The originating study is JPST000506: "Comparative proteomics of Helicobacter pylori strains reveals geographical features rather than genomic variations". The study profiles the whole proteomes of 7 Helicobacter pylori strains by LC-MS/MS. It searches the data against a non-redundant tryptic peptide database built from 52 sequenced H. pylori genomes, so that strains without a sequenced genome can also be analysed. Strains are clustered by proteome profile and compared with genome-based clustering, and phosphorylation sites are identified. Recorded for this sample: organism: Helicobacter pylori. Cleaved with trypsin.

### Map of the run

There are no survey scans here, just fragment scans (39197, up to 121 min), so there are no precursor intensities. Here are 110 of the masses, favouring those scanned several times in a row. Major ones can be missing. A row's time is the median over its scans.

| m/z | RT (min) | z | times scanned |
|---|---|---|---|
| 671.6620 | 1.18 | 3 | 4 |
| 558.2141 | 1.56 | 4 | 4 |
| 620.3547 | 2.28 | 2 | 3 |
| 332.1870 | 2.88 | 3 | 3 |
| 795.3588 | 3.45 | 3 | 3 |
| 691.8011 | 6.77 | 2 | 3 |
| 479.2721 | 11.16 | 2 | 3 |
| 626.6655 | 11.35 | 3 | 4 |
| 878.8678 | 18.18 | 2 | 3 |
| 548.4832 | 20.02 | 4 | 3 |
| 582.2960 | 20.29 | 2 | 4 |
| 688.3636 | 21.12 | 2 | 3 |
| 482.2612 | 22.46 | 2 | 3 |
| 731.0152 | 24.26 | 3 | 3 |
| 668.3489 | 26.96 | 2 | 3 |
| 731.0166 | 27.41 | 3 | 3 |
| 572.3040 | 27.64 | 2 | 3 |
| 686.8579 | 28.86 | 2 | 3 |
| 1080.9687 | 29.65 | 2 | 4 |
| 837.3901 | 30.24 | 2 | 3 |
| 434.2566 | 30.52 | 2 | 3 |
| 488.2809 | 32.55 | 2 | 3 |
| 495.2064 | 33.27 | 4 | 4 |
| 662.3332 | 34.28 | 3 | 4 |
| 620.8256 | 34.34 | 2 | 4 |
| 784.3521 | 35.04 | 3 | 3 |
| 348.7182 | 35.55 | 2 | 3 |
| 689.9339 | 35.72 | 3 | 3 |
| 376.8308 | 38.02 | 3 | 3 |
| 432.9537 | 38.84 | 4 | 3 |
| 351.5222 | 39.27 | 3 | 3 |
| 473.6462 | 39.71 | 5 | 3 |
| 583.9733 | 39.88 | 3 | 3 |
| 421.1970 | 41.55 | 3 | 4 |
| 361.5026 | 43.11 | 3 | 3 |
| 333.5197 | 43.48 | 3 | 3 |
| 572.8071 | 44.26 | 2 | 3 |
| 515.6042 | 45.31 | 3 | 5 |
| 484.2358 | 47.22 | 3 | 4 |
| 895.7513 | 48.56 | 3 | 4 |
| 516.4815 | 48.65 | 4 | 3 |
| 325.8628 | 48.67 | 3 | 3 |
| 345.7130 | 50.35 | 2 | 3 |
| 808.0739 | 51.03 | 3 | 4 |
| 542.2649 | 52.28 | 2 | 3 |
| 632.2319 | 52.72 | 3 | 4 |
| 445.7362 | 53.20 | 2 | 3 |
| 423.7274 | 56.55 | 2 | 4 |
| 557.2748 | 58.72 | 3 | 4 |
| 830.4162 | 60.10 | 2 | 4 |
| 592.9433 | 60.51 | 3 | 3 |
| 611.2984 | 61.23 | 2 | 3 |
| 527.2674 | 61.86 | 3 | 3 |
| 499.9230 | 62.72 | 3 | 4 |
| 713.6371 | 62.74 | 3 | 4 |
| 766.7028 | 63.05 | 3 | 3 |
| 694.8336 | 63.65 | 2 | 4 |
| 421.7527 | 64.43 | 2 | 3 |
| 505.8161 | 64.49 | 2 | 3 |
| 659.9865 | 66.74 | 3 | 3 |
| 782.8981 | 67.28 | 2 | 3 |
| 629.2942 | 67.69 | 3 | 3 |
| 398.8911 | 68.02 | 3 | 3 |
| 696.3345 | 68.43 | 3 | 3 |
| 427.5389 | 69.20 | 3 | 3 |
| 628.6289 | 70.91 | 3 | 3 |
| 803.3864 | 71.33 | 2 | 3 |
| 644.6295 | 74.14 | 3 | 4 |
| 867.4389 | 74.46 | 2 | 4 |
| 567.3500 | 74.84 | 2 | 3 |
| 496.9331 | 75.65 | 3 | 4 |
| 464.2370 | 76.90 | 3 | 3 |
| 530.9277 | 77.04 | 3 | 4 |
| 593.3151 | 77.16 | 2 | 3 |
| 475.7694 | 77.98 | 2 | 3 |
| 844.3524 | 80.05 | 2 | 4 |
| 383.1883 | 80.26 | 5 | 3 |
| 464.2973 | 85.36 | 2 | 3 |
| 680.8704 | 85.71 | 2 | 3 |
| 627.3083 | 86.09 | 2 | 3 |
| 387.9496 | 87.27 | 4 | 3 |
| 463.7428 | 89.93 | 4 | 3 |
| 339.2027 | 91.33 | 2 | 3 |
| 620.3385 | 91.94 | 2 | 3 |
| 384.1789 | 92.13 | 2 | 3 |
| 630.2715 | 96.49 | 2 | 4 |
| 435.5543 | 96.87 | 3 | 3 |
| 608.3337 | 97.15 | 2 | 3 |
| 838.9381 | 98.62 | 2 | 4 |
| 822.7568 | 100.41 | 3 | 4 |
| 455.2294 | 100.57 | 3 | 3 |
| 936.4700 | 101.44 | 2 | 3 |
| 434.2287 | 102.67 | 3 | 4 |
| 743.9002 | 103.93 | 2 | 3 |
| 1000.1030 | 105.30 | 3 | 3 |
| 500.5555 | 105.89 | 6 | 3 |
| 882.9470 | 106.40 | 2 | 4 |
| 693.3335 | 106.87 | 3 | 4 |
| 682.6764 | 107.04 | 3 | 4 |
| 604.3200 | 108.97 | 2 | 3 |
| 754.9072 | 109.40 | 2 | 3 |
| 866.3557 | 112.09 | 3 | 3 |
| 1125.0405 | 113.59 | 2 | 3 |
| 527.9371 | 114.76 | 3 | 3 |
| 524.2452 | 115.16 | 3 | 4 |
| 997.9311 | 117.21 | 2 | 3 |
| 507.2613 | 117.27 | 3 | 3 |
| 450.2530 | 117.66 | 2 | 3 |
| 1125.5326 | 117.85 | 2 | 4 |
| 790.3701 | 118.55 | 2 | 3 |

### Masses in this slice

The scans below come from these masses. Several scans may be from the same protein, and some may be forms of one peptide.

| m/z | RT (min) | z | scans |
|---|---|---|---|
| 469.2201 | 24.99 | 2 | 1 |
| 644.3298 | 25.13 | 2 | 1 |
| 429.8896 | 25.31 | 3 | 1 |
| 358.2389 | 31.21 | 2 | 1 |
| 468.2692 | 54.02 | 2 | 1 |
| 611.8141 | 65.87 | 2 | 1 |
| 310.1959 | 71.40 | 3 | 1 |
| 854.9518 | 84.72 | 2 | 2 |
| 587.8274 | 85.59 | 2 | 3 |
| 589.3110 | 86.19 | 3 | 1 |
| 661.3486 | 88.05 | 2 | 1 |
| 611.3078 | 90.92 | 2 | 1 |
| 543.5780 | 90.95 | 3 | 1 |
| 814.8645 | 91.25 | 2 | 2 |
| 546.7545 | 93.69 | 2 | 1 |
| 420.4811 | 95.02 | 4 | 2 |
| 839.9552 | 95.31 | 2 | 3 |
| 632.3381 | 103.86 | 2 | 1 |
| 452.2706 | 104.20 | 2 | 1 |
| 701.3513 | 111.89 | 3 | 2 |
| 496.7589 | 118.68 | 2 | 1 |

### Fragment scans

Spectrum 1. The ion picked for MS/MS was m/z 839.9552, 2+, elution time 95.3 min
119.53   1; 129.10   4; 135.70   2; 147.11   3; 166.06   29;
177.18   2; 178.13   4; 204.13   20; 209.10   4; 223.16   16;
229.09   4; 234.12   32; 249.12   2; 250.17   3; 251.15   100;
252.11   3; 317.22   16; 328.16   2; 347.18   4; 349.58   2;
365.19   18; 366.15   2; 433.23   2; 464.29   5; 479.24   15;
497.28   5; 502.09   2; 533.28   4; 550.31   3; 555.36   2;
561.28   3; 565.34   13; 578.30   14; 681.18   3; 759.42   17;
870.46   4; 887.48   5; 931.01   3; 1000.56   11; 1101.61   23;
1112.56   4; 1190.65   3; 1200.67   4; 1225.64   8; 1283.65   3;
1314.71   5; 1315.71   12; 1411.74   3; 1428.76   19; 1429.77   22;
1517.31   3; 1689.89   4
Peaks accounted for: 147.11 y1+ | 204.13 y2+ | 317.22 y3+ | 464.29 y4+ | 565.34 y5+ | 759.42 y7+ | 887.48 y8+ | 1000.56 y9+ | 1101.61 y10+ | 1200.67 y11+ | 1314.71 y12+ | 1428.76 y13+ | 251.15 b2+ | 365.19 b3+ | 479.24 b4+ | 578.30 b5+ | 129.10 y1-H2O+ | 870.46 y8-NH3+ | 1411.74 y13-NH3+ | 347.18 b3-H2O+ | 561.28 b5-NH3+ | 223.16 a2+ | 550.31 a5+ | 229.09 NN internal | 249.12 TF internal | 252.11 HN internal | 328.16 NNV internal | 366.15 HNN internal | 1429.77 y13+ 13C
Assignment: LHNNVTLQGHTFIGK
Probability correct: 99%

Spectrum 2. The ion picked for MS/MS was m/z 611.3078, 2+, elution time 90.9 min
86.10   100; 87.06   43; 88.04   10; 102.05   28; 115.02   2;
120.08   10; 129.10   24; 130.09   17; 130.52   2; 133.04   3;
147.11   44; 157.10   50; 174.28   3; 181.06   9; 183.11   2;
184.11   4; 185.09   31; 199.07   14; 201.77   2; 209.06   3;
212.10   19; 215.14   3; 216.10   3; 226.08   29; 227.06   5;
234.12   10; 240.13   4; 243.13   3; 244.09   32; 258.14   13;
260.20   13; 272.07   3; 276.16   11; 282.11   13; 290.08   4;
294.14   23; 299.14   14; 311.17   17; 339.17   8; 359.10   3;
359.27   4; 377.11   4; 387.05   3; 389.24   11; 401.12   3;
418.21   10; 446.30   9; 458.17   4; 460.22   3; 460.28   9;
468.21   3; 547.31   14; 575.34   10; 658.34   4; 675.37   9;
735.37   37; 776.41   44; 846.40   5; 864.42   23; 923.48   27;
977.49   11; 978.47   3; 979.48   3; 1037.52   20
Peaks accounted for: 147.11 y1+ | 276.16 y2+ | 389.24 y3+ | 460.28 y4+ | 547.31 y5+ | 675.37 y6+ | 776.41 y7+ | 923.48 y8+ | 1037.52 y9+ | 185.09 b2+ | 299.14 b3+ | 129.10 y1-H2O+ | 130.09 y1-NH3+ | 258.14 y2-H2O+ | 658.34 y6-NH3+ | 282.11 b3-NH3+ | 157.10 a2+ | 184.11 PN-CO internal | 212.10 PN internal | 215.14 LE-CO internal | 216.10 QS internal | 243.13 LE internal | 460.22 PNFT internal | 86.10 imm. L/I | 87.06 imm. N | 102.05 imm. E | 120.08 imm. F
Assignment: SPNFTQSALEK
Probability correct: 99%
Probably co-isolated: ENIEC[+57.0215]ESVLK/2 at m/z 610.80, with 244.09 b2+ | 260.20 y2+ | 359.27 y3+ | 446.30 y4+ | 575.34 y5+ | 735.37 y6+ | 864.42 y7+

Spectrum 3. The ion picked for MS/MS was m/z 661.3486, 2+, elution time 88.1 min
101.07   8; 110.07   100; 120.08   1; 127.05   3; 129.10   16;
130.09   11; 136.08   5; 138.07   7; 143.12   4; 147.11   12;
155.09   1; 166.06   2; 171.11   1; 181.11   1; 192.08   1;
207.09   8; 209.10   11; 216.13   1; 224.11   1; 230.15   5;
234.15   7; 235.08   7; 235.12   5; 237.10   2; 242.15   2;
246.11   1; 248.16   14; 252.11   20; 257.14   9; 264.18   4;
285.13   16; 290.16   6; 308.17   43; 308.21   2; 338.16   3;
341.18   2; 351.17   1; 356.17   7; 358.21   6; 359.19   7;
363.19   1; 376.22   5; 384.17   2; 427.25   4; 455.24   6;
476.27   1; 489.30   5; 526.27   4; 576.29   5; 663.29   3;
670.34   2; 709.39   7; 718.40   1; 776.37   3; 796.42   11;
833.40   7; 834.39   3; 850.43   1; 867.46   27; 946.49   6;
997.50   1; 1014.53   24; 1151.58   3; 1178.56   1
Peaks accounted for: 147.11 y1+ | 248.16 y2+ | 376.22 y3+ | 489.30 y4+ | 709.39 y6+ | 796.42 y7+ | 867.46 y8+ | 1014.53 y9+ | 1151.58 y10+ | 576.29 y10++ | 171.11 b2+ | 308.17 b3+ | 455.24 b4+ | 526.27 b5+ | 670.34 b7+ | 833.40 b8+ | 129.10 y1-H2O+ | 130.09 y1-NH3+ | 230.15 y2-H2O+ | 358.21 y3-H2O+ | 359.19 y3-NH3+ | 850.43 y8-NH3+ | 997.50 y9-NH3+ | 290.16 b3-H2O+ | 143.12 a2+ | 427.25 a4+ | 181.11 AH-CO internal | 209.10 AH internal | 242.15 LQ internal | 257.14 HF-CO internal | 285.13 HF internal | 356.17 AHF internal | 101.07 imm. Q | 110.07 imm. H | 120.08 imm. F | 136.08 imm. Y
Assignment: VAHFASGYLQTK
Probability correct: 99%

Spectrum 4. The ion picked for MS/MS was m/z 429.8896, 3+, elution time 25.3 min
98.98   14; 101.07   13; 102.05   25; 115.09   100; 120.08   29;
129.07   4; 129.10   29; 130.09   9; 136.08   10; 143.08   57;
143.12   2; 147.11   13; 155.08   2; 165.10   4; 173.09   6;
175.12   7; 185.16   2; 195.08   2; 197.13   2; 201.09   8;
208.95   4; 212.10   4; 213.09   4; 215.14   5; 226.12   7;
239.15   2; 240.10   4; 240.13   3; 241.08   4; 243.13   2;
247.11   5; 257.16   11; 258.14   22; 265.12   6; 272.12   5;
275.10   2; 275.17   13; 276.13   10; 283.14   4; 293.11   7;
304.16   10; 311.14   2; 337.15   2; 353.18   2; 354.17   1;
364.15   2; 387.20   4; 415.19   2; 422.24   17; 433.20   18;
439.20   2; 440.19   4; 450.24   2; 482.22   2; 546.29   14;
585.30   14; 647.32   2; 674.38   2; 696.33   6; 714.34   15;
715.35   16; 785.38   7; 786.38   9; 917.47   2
Peaks accounted for: 175.12 y1+ | 304.16 y2+ | 433.20 y3+ | 546.29 y4+ | 674.38 y5+ | 917.47 y7+ | 415.19 y3-H2O+ | 450.24 y7-H2O++ | 240.10 b2-H2O+ | 241.08 b2-NH3+ | 353.18 b3-H2O+ | 354.17 b3-NH3+ | 482.22 b4-H2O+ | 101.07 a1+ | 102.05 imm. E
Assignment: QEIENKIEER
Probability correct: 90%
Probably co-isolated: AAEYFQK/2 at m/z 428.71, with 143.08 b2+ | 147.11 y1+ | 272.12 b3+ | 275.17 y2+ | 422.24 y3+ | 585.30 y4+ | 714.34 y5+ | 785.38 y6+

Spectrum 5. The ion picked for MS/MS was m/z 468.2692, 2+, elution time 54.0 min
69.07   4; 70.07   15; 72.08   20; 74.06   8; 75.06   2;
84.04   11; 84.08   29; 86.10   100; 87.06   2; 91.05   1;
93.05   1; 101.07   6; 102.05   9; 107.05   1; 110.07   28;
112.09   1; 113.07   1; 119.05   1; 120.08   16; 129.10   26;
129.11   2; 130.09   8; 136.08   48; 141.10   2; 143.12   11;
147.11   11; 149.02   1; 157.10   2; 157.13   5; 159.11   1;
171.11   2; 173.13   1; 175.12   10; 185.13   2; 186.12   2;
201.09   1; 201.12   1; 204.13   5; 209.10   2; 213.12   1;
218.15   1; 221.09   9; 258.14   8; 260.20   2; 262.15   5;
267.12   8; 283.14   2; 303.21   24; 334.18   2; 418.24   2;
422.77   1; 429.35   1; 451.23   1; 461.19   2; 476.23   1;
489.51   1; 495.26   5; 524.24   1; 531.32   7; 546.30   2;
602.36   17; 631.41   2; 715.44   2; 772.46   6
Peaks accounted for: 175.12 y1+ | 303.21 y2+ | 418.24 y3+ | 531.32 y4+ | 602.36 y5+ | 715.44 y6+ | 772.46 y7+ | 221.09 b2+ | 334.18 b3+ | 143.12 GI-CO internal | 157.13 IA-CO internal | 171.11 GI internal | 185.13 IA internal | 84.08 imm. K-NH3 | 86.10 imm. L/I | 112.09 imm. R-NH3 | 136.08 imm. Y
Assignment: YGIALDKR
Probability correct: 99%

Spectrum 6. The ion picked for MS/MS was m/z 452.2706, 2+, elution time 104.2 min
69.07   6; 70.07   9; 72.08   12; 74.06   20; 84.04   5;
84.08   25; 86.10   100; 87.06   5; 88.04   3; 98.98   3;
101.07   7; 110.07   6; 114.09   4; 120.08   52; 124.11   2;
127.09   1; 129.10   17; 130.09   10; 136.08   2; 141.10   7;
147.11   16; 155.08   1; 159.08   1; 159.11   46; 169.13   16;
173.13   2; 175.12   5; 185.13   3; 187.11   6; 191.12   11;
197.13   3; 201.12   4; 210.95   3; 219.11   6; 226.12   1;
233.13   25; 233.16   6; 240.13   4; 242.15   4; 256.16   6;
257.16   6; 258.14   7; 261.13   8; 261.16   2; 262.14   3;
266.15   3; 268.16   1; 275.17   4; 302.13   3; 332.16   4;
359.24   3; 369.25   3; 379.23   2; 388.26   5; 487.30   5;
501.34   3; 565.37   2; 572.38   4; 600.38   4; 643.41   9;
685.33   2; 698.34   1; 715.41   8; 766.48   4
Peaks accounted for: 147.11 y1+ | 275.17 y2+ | 388.26 y3+ | 501.34 y4+ | 572.38 y5+ | 643.41 y6+ | 261.13 b2+ | 332.16 b3+ | 129.10 y1-H2O+ | 130.09 y1-NH3+ | 257.16 y2-H2O+ | 258.14 y2-NH3+ | 197.13 b2-CH4SO+ | 268.16 b3-CH4SO+ | 565.37 b6-CH4SO+ | 233.13 a2+ | 256.16 LAA internal | 369.25 LAAL internal | 84.04 imm. Q-NH3 | 84.08 imm. K-NH3 | 86.10 imm. L/I | 101.07 imm. Q
Assignment: M[+15.9949]LAALLQK
Probability correct: 99%

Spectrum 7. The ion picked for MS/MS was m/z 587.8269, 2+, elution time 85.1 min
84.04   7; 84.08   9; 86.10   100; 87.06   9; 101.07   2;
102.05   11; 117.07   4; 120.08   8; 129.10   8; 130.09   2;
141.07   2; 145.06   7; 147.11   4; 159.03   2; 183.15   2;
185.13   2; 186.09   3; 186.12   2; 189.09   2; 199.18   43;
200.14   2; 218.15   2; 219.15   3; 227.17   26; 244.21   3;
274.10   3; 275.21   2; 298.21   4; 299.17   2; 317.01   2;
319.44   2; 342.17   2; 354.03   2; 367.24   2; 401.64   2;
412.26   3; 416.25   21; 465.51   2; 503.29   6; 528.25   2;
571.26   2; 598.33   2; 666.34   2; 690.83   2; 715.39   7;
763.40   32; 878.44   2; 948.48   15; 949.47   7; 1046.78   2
Peaks accounted for: 147.11 y1+ | 218.15 y2+ | 416.25 y4+ | 503.29 y5+ | 666.34 y6+ | 763.40 y7+ | 948.48 y9+ | 227.17 b2+ | 298.21 b3+ | 412.26 b4+ | 129.10 y1-H2O+ | 130.09 y1-NH3+ | 200.14 y2-H2O+ | 199.18 a2+ | 185.13 LA internal | 186.09 AN internal | 299.17 LAN internal | 84.08 imm. K-NH3 | 86.10 imm. L/I | 87.06 imm. N
Assignment: ILANPYSPTAK
Probability correct: 99%

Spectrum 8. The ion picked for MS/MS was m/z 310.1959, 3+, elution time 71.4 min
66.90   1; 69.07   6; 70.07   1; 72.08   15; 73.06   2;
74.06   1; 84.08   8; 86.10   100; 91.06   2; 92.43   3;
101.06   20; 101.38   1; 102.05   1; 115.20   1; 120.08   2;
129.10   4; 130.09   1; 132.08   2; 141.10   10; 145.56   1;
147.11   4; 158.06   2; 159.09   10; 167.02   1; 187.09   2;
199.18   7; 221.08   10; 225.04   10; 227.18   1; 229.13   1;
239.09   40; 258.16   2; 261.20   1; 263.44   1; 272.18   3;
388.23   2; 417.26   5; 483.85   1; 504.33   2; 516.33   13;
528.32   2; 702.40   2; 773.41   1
Peaks accounted for: 147.11 y1+ | 74.06 y1++ | 417.26 y3+ | 516.33 y4+ | 702.40 y5+ | 227.18 b2+ | 129.10 y1-H2O+ | 130.09 y1-NH3+ | 199.18 a2+ | 72.08 imm. V | 84.08 imm. K-NH3 | 86.10 imm. L/I | 159.09 imm. W
Assignment: ILWVNRK
Probability correct: 90%

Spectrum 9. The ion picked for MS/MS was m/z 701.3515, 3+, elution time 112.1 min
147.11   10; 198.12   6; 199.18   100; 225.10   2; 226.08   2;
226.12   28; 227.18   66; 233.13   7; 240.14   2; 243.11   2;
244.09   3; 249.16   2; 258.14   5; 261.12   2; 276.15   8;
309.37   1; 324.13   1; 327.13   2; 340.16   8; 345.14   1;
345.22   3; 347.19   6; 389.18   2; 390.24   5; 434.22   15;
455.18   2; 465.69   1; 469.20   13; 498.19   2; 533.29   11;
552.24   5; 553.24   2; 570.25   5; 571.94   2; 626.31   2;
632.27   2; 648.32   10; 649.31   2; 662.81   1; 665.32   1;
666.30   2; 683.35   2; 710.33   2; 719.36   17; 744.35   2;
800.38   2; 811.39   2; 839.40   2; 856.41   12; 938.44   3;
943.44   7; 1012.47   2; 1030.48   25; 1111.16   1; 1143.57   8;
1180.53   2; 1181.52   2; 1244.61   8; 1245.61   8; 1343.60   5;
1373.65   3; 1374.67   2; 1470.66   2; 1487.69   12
Peaks accounted for: 147.11 y1+ | 276.15 y2+ | 347.19 y3+ | 434.22 y4+ | 533.29 y5+ | 648.32 y6+ | 719.36 y7+ | 856.41 y8+ | 943.44 y9+ | 1030.48 y10+ | 1143.57 y11+ | 1244.61 y12+ | 1373.65 y13+ | 1487.69 y14+ | 744.35 y14++ | 938.44 y17++ | 227.18 b2+ | 390.24 b3+ | 258.14 y2-H2O+ | 839.40 y8-NH3+ | 1012.47 y10-H2O+ | 1470.66 y14-NH3+ | 683.35 b12-H2O++ | 199.18 a2+ | 198.12 PQ-CO internal | 225.10 SH internal | 226.08 NE-H2O internal | 226.12 PQ internal | 233.13 YP-CO internal | 243.11 QN internal | 244.09 NE internal | 261.12 YP internal | 327.13 NET-H2O internal | 340.16 PQN internal | 345.14 NET internal | 389.18 YPQ internal | 469.20 PQNE internal | 570.25 PQNET internal | 1245.61 y12+ 13C
Assignment: IIYPQNETISSHADVSAEK
Probability correct: 99%

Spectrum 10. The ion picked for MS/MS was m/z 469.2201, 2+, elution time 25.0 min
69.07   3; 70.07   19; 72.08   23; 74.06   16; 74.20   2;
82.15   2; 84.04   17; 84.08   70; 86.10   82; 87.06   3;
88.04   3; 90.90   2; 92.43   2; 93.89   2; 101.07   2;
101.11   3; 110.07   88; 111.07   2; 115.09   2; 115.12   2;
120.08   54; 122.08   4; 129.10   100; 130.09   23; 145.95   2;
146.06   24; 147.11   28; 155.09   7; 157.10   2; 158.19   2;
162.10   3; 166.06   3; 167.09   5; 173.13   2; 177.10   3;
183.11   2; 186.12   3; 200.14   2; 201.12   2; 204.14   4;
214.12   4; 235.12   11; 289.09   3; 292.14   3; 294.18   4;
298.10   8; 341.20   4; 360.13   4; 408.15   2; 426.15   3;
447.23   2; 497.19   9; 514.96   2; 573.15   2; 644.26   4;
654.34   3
Peaks accounted for: 147.11 y1+ | 294.18 y2+ | 298.10 b2+ | 426.15 b3+ | 497.19 b4+ | 644.26 b5+ | 129.10 y1-H2O+ | 130.09 y1-NH3+ | 408.15 b3-H2O+ | 360.13 C[+57.0215]QA internal | 84.04 imm. Q-NH3 | 84.08 imm. K-NH3 | 101.07 imm. Q | 101.11 imm. K | 110.07 imm. H | 120.08 imm. F
Assignment: HC[+57.0215]QAFFK
Probability correct: 75%
Runners-up: something else, probability 25%

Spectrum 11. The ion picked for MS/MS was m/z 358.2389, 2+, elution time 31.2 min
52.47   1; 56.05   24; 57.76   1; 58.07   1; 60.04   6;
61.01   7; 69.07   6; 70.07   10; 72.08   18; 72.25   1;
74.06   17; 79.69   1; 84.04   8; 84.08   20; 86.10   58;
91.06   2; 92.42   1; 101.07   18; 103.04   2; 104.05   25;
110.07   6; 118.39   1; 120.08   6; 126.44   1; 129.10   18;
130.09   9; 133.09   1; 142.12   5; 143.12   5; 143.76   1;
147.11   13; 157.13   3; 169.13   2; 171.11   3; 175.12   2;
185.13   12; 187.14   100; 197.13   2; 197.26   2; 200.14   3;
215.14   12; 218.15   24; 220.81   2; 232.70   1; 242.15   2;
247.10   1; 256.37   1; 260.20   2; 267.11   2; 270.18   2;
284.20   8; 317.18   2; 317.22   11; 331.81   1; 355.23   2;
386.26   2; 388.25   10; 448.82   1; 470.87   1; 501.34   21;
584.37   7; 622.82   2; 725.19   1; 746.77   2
Peaks accounted for: 147.11 y1+ | 218.15 y2+ | 317.22 y3+ | 388.25 y4+ | 501.34 y5+ | 215.14 b2+ | 129.10 y1-H2O+ | 130.09 y1-NH3+ | 200.14 y2-H2O+ | 197.13 b2-H2O+ | 74.06 a1+ | 187.14 a2+ | 143.12 AV-CO internal | 157.13 IA-CO internal | 171.11 AV internal | 185.13 IA internal | 242.15 AVA internal | 284.20 IAV internal | 355.23 IAVA internal | 72.08 imm. V | 84.08 imm. K-NH3 | 86.10 imm. L/I
Assignment: TIIAVAK
Probability correct: 85%
Runners-up: something else, probability 15%

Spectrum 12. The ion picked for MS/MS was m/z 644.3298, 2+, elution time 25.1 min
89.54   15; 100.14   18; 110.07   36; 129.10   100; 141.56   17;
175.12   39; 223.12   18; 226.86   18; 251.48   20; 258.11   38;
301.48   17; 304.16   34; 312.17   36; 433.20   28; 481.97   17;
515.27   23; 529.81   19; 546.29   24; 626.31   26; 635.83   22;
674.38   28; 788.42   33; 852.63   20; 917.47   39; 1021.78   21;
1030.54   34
The same neutral mass as scan 4, at another charge and at about the same time. The peaks in common include that scan's y1+, y2+, y3+, y4+, y5+ and y7+.
Peaks accounted for: 175.12 y1+ | 304.16 y2+ | 433.20 y3+ | 546.29 y4+ | 674.38 y5+ | 788.42 y6+ | 917.47 y7+ | 1030.54 y8+ | 258.11 b2+
Assignment: QEIENKIEER
Probability correct: 99%

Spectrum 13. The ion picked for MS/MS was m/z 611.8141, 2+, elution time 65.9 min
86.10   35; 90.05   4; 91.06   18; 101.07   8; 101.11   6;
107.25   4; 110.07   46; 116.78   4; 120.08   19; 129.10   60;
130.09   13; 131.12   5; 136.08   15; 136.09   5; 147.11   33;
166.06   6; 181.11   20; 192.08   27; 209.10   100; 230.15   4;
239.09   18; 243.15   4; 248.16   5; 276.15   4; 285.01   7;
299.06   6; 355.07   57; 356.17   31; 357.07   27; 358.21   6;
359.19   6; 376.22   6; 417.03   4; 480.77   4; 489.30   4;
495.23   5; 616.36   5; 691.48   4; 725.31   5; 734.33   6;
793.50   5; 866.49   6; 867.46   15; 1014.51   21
Compared with scan 3, this peptide measures about 99.07 Da lighter. The peaks in common include that scan's y1+, y2+, y3+, y4+, y8+ and y9+. Moved by the same mass: that scan's b3+ to 209.10 (b2+ here), b4+ to 356.17 (b3+ here), b8+ to 734.33 (b7+ here).
Peaks accounted for: 147.11 y1+ | 248.16 y2+ | 376.22 y3+ | 489.30 y4+ | 867.46 y8+ | 1014.51 y9+ | 209.10 b2+ | 356.17 b3+ | 734.33 b7+ | 129.10 y1-H2O+ | 130.09 y1-NH3+ | 230.15 y2-H2O+ | 358.21 y3-H2O+ | 359.19 y3-NH3+ | 181.11 a2+ | 86.10 imm. L/I | 101.07 imm. Q | 101.11 imm. K | 110.07 imm. H | 120.08 imm. F | 136.08 imm. Y
Assignment: AHFASGYLQTK
Probability correct: 99%

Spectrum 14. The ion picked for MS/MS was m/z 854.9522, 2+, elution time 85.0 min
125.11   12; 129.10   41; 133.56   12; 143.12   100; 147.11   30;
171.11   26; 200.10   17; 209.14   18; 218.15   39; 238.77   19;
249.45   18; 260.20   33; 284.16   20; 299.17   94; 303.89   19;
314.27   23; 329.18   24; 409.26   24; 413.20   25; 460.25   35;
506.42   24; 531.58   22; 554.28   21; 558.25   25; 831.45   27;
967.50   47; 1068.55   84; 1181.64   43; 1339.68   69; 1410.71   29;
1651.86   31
Peaks accounted for: 147.11 y1+ | 218.15 y2+ | 460.25 y4+ | 967.50 y8+ | 1068.55 y9+ | 1181.64 y10+ | 1339.68 y12+ | 1651.86 y15+ | 171.11 b2+ | 299.17 b3+ | 129.10 y1-H2O+ | 329.18 y3-NH3+ | 143.12 a2+ | 200.10 QA internal
Assignment: GLQASALTHQEINQAK
Probability correct: 99%

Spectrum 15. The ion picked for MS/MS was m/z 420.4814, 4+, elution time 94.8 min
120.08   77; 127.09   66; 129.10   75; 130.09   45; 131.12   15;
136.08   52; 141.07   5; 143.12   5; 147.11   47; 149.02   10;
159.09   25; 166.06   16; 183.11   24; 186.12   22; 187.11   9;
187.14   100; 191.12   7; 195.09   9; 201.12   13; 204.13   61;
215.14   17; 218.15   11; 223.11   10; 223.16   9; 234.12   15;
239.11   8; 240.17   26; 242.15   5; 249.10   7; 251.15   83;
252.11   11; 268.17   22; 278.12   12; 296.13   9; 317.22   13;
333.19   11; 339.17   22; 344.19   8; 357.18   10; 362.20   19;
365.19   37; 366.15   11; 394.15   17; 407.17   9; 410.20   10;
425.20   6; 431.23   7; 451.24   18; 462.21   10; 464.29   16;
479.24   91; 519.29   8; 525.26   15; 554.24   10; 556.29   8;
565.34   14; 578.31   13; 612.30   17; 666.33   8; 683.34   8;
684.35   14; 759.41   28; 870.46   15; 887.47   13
Same neutral mass as scan 1, at another charge. Recurring here: scan 1's b5+, y1+, y2+, y3+, y4+, y5+, y7+ and y8+.
Peaks accounted for: 147.11 y1+ | 204.13 y2+ | 317.22 y3+ | 464.29 y4+ | 565.34 y5+ | 759.41 y7+ | 887.47 y8+ | 251.15 b2+ | 365.19 b3+ | 479.24 b4+ | 578.31 b5+ | 129.10 y1-H2O+ | 130.09 y1-NH3+ | 186.12 y2-H2O+ | 187.11 y2-NH3+ | 870.46 y8-NH3+ | 462.21 b4-NH3+ | 223.16 a2+ | 451.24 a4+ | 183.11 VT-H2O internal | 187.14 TL-CO internal | 195.09 GH internal | 201.12 VT internal | 215.14 TL internal | 239.11 HT internal | 242.15 LQ internal | 252.11 HN internal | 278.12 GHT-H2O internal | 296.13 GHT internal | 366.15 HNN internal | 120.08 imm. F
Assignment: LHNNVTLQGHTFIGK
Probability correct: 99%
Probably co-isolated: EVQAFASYGSAK/3 at m/z 419.87, with 218.15 y2+ | 357.18 b3+ | 362.20 y4+ | 525.26 y5+ | 612.30 y6+ | 683.34 y7+

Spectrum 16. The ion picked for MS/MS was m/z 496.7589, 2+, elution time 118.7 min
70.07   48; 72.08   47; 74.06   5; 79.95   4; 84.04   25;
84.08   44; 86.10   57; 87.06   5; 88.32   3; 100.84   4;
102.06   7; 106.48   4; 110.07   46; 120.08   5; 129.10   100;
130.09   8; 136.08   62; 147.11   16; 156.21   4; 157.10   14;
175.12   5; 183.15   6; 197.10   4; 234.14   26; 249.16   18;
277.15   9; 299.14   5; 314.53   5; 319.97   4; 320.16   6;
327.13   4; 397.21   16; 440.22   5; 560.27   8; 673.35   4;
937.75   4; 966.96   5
Peaks accounted for: 147.11 y1+ | 234.14 y2+ | 397.21 y3+ | 560.27 y4+ | 673.35 y5+ | 157.10 b2+ | 320.16 b3+ | 130.09 y1-NH3+ | 129.10 a2+ | 249.16 YL-CO internal | 277.15 YL internal | 299.14 YY-CO internal | 327.13 YY internal | 440.22 YLY internal | 72.08 imm. V | 84.08 imm. K-NH3 | 86.10 imm. L/I | 136.08 imm. Y
Assignment: GVYLYYSK
Probability correct: 95%

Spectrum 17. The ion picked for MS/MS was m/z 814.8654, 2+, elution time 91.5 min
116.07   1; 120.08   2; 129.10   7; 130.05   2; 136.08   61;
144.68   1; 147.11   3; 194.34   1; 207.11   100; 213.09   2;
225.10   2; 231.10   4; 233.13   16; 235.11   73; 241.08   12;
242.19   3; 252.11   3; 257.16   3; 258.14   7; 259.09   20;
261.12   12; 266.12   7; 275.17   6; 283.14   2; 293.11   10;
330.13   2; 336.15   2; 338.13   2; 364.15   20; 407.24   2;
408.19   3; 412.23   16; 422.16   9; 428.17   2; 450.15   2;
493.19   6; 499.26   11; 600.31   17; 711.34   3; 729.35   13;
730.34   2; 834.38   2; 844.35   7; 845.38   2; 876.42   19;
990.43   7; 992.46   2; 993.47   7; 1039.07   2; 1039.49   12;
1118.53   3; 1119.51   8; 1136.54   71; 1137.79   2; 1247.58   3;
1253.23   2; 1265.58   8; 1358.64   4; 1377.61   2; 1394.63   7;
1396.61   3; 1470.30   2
Peaks accounted for: 147.11 y1+ | 275.17 y2+ | 412.23 y3+ | 499.26 y4+ | 600.31 y5+ | 729.35 y6+ | 876.42 y7+ | 1039.49 y8+ | 1136.54 y9+ | 1265.58 y10+ | 1394.63 y11+ | 235.11 b2+ | 364.15 b3+ | 493.19 b4+ | 129.10 y1-H2O+ | 257.16 y2-H2O+ | 258.14 y2-NH3+ | 711.34 y6-H2O+ | 1118.53 y9-H2O+ | 1119.51 y9-NH3+ | 1247.58 y10-H2O+ | 1377.61 y11-NH3+ | 207.11 a2+ | 336.15 a3+ | 213.09 ET-H2O internal | 225.10 SH internal | 231.10 ET internal | 233.13 PY-CO internal | 241.08 EE-H2O internal | 259.09 EE internal | 261.12 PY internal | 266.12 HQ internal | 293.11 YE internal | 408.19 PYF internal | 422.16 YEE internal | 120.08 imm. F | 136.08 imm. Y
Assignment: AYEEPYFETSHQK
Probability correct: 99%

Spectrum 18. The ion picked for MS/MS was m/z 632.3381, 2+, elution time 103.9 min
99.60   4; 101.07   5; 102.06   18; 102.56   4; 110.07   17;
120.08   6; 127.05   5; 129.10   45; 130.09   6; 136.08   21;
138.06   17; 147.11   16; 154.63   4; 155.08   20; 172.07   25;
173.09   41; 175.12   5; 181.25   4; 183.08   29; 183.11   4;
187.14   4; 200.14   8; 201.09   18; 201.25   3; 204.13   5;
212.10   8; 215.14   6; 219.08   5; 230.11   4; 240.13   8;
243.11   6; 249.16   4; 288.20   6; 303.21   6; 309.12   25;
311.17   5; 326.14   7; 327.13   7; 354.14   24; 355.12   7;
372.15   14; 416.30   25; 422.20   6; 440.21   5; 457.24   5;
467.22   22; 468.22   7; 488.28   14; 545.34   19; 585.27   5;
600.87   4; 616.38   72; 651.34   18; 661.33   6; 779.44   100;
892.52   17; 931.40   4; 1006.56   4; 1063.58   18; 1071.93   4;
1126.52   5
Peaks accounted for: 147.11 y1+ | 303.21 y2+ | 416.30 y3+ | 545.34 y4+ | 616.38 y5+ | 779.44 y6+ | 892.52 y7+ | 1063.58 y9+ | 201.09 b2+ | 372.15 b4+ | 129.10 y1-H2O+ | 130.09 y1-NH3+ | 183.08 b2-H2O+ | 354.14 b4-H2O+ | 355.12 b4-NH3+ | 467.22 b5-H2O+ | 102.06 a1+ | 173.09 a2+ | 230.11 a3+ | 172.07 GN internal | 243.11 AGN internal | 136.08 imm. Y
Assignment: EAGNLYAELRK
Probability correct: 99%

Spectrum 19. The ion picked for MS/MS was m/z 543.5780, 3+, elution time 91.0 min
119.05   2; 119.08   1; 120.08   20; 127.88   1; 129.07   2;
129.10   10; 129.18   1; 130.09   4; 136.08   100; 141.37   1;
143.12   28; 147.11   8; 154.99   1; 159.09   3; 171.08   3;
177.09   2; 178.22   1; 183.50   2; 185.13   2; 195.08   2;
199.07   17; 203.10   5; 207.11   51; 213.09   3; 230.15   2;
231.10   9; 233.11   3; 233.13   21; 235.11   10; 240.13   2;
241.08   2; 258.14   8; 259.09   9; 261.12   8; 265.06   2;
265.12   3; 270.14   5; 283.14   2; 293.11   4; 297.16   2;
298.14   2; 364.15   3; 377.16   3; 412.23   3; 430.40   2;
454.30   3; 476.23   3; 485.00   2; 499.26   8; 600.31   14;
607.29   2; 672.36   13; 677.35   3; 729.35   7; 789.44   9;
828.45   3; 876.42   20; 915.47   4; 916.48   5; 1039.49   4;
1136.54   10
The same neutral mass as scan 17, at another charge. The peaks in common include that scan's y1+, y3+, y4+, y5+, y6+, y7+, y8+ and y9+.
Peaks accounted for: 147.11 y1+ | 412.23 y3+ | 499.26 y4+ | 600.31 y5+ | 729.35 y6+ | 876.42 y7+ | 1039.49 y8+ | 1136.54 y9+ | 235.11 b2+ | 364.15 b3+ | 129.10 y1-H2O+ | 130.09 y1-NH3+ | 258.14 y2-NH3+ | 207.11 a2+ | 203.10 ET-CO internal | 213.09 ET-H2O internal | 231.10 ET internal | 233.13 PY-CO internal | 259.09 EE internal | 261.12 PY internal | 265.12 YE-CO internal | 293.11 YE internal | 120.08 imm. F | 136.08 imm. Y
Assignment: AYEEPYFETSHQK
Probability correct: 99%

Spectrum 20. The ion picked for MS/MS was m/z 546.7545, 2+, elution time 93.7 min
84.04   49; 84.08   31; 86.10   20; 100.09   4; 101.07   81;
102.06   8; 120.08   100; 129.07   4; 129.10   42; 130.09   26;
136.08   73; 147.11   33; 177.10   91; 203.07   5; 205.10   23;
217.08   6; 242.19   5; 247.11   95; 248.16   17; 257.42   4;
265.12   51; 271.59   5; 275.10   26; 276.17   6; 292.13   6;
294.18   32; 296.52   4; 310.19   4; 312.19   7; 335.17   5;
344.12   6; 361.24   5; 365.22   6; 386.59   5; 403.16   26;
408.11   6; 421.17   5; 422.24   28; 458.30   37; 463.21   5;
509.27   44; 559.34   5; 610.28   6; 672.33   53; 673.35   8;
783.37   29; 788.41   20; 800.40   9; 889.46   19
Peaks accounted for: 147.11 y1+ | 294.18 y2+ | 365.22 y3+ | 422.24 y4+ | 509.27 y5+ | 672.33 y6+ | 800.40 y7+ | 421.17 b3+ | 129.10 y1-H2O+ | 130.09 y1-NH3+ | 276.17 y2-H2O+ | 783.37 y7-NH3+ | 275.10 b2-H2O+ | 403.16 b3-H2O+ | 102.06 a1+ | 265.12 a2+ | 129.07 GA internal | 292.13 YQ internal | 84.04 imm. E-H2O | 84.08 imm. K-NH3 | 101.07 imm. Q | 120.08 imm. F | 136.08 imm. Y
Assignment: EYQYSGAFK
Probability correct: 99%
Probably co-isolated: GFTDNTPLTK/2 at m/z 547.28, with 205.10 b2+ | 248.16 y2+ | 361.24 y3+ | 458.30 y4+ | 788.41 y7+ | 889.46 y8+

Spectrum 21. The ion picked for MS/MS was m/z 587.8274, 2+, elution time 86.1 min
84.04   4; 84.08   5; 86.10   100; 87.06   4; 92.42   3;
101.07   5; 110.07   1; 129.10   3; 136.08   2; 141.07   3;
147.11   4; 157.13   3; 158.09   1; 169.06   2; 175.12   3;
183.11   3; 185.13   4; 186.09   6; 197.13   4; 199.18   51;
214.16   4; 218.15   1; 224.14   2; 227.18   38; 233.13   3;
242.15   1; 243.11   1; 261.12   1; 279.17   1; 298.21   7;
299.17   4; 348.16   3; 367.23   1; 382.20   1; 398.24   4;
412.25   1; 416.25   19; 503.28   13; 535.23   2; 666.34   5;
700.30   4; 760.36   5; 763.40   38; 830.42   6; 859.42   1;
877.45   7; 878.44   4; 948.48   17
The same precursor as scan 7. Shared peaks include scan 7's b4+, y1+, y2+, y4+, y5+, y6+, y7+ and y9+.
Peaks accounted for: 147.11 y1+ | 218.15 y2+ | 416.25 y4+ | 503.28 y5+ | 666.34 y6+ | 763.40 y7+ | 382.20 y7++ | 877.45 y8+ | 948.48 y9+ | 227.18 b2+ | 298.21 b3+ | 412.25 b4+ | 129.10 y1-H2O+ | 398.24 y4-H2O+ | 859.42 y8-H2O+ | 199.18 a2+ | 157.13 LA-CO internal | 158.09 AN-CO internal | 185.13 LA internal | 186.09 AN internal | 233.13 PY-CO internal | 261.12 PY internal | 299.17 LAN internal | 348.16 PYS internal | 84.08 imm. K-NH3 | 86.10 imm. L/I | 87.06 imm. N | 136.08 imm. Y
Assignment: ILANPYSPTAK
Probability correct: 99%

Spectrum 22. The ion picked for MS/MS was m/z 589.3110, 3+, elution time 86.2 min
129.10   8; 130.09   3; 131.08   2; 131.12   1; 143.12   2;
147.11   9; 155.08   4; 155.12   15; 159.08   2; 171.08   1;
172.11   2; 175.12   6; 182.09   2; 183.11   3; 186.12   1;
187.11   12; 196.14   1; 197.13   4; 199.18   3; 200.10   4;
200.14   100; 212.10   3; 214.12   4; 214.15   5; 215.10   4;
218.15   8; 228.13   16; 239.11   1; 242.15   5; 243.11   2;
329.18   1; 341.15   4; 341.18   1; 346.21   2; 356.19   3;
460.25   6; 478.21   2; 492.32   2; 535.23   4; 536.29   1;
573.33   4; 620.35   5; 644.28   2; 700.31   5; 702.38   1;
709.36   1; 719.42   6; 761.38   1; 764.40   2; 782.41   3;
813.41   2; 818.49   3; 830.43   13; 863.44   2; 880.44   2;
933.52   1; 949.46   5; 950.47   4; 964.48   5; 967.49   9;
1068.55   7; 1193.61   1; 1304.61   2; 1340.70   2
Compared with scan 14, this peptide measures about 57.02 Da heavier. Shared peaks include that scan's y1+, y2+, y4+, y8+ and y9+. Moved by the same mass: that scan's b2+ to 228.13, b3+ to 356.19.
Peaks accounted for: 147.11 y1+ | 218.15 y2+ | 346.21 y3+ | 460.25 y4+ | 573.33 y5+ | 702.38 y6+ | 830.43 y7+ | 967.49 y8+ | 1068.55 y9+ | 228.13 b2+ | 356.19 b3+ | 1193.61 b11+ | 129.10 y1-H2O+ | 130.09 y1-NH3+ | 329.18 y3-NH3+ | 813.41 y7-NH3+ | 950.47 y8-NH3+ | 761.38 y14-NH3++ | 782.41 b8-NH3+ | 200.14 a2+ | 131.08 AS-CO internal | 159.08 AS internal | 172.11 QA-CO internal | 200.10 QA internal | 214.15 LQ-CO internal | 239.11 TH internal | 242.15 LQ internal | 243.11 NQ internal
Assignment: [+57.0215]-GLQASALTHQEINQAK
Probability correct: 70%
Runners-up: something else, probability 30%

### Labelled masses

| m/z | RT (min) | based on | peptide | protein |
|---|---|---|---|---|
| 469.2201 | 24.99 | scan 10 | HC[+57.0215]QAFFK (uncertain) | PDZ domain-containing protein (A0AAD1DAH0), if the peptide is right |
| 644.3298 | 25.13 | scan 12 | QEIENKIEER | cysS |
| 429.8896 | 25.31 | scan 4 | QEIENKIEER | cysS |
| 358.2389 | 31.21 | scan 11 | TIIAVAK | Arginine decarboxylase (A0A1Q9J8H4) |
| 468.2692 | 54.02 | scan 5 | YGIALDKR | a variant or close relative of PDZ domain-containing protein (A0AAD1DAH0) |
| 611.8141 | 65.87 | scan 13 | AHFASGYLQTK | Insulinase family protein (A0AAE7TSN3) |
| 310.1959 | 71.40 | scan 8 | ILWVNRK | PDZ domain-containing protein (A0AAD1DAH0) |
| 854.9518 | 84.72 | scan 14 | GLQASALTHQEINQAK | Insulinase family protein (A0AAE7TSN3) |
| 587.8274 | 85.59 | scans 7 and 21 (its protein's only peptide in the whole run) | ILANPYSPTAK | omp25 (rests on one peptide) |
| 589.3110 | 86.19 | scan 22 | [+57.0215]-GLQASALTHQEINQAK (uncertain) | Insulinase family protein (A0AAE7TSN3), if the peptide is right |
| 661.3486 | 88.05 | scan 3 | VAHFASGYLQTK | Insulinase family protein (A0AAE7TSN3) |
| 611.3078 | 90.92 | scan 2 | SPNFTQSALEK | Insulinase family protein (A0AAE7TSN3) |
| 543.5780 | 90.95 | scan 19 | AYEEPYFETSHQK | Insulinase family protein (A0AAE7TSN3) |
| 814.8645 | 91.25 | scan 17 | AYEEPYFETSHQK | Insulinase family protein (A0AAE7TSN3) |
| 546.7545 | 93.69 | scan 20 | EYQYSGAFK | Arginine decarboxylase (A0A1Q9J8H4) |
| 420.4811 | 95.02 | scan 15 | LHNNVTLQGHTFIGK | lpxA |
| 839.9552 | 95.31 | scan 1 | LHNNVTLQGHTFIGK | lpxA |
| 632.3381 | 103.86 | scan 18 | EAGNLYAELRK | Arginine decarboxylase (A0A1Q9J8H4) |
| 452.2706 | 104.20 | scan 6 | M[+15.9949]LAALLQK | Insulinase family protein (A0AAE7TSN3) |
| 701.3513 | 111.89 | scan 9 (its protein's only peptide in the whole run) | IIYPQNETISSHADVSAEK | a variant or close relative of Nucleoside permease (A0AAE7P5R4) (rests on one peptide) |
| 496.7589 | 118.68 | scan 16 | GVYLYYSK | PDZ domain-containing protein (A0AAD1DAH0) |

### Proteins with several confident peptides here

- Scans 2, 3, 6, 13, 14, 17 and 19: 6 peptides of Insulinase family protein (HG562_03620, A0AAE7TSN3). These scans cover residues 15-30, 128-138, 143-150, 233-245 and 315-326 of its 432 residues. Scan 22 may belong here too.
- Scans 5, 8 and 16: 3 peptides of PDZ domain-containing protein (HPATCC43504_00229, A0AAD1DAH0) or of its close relatives. Scan 10 may belong here too.
- Scans 11, 18 and 20: 3 peptides of Arginine decarboxylase (BIZ48_05400, A0A1Q9J8H4). These scans cover residues 75-83, 168-174 and 254-264 of its 615 residues.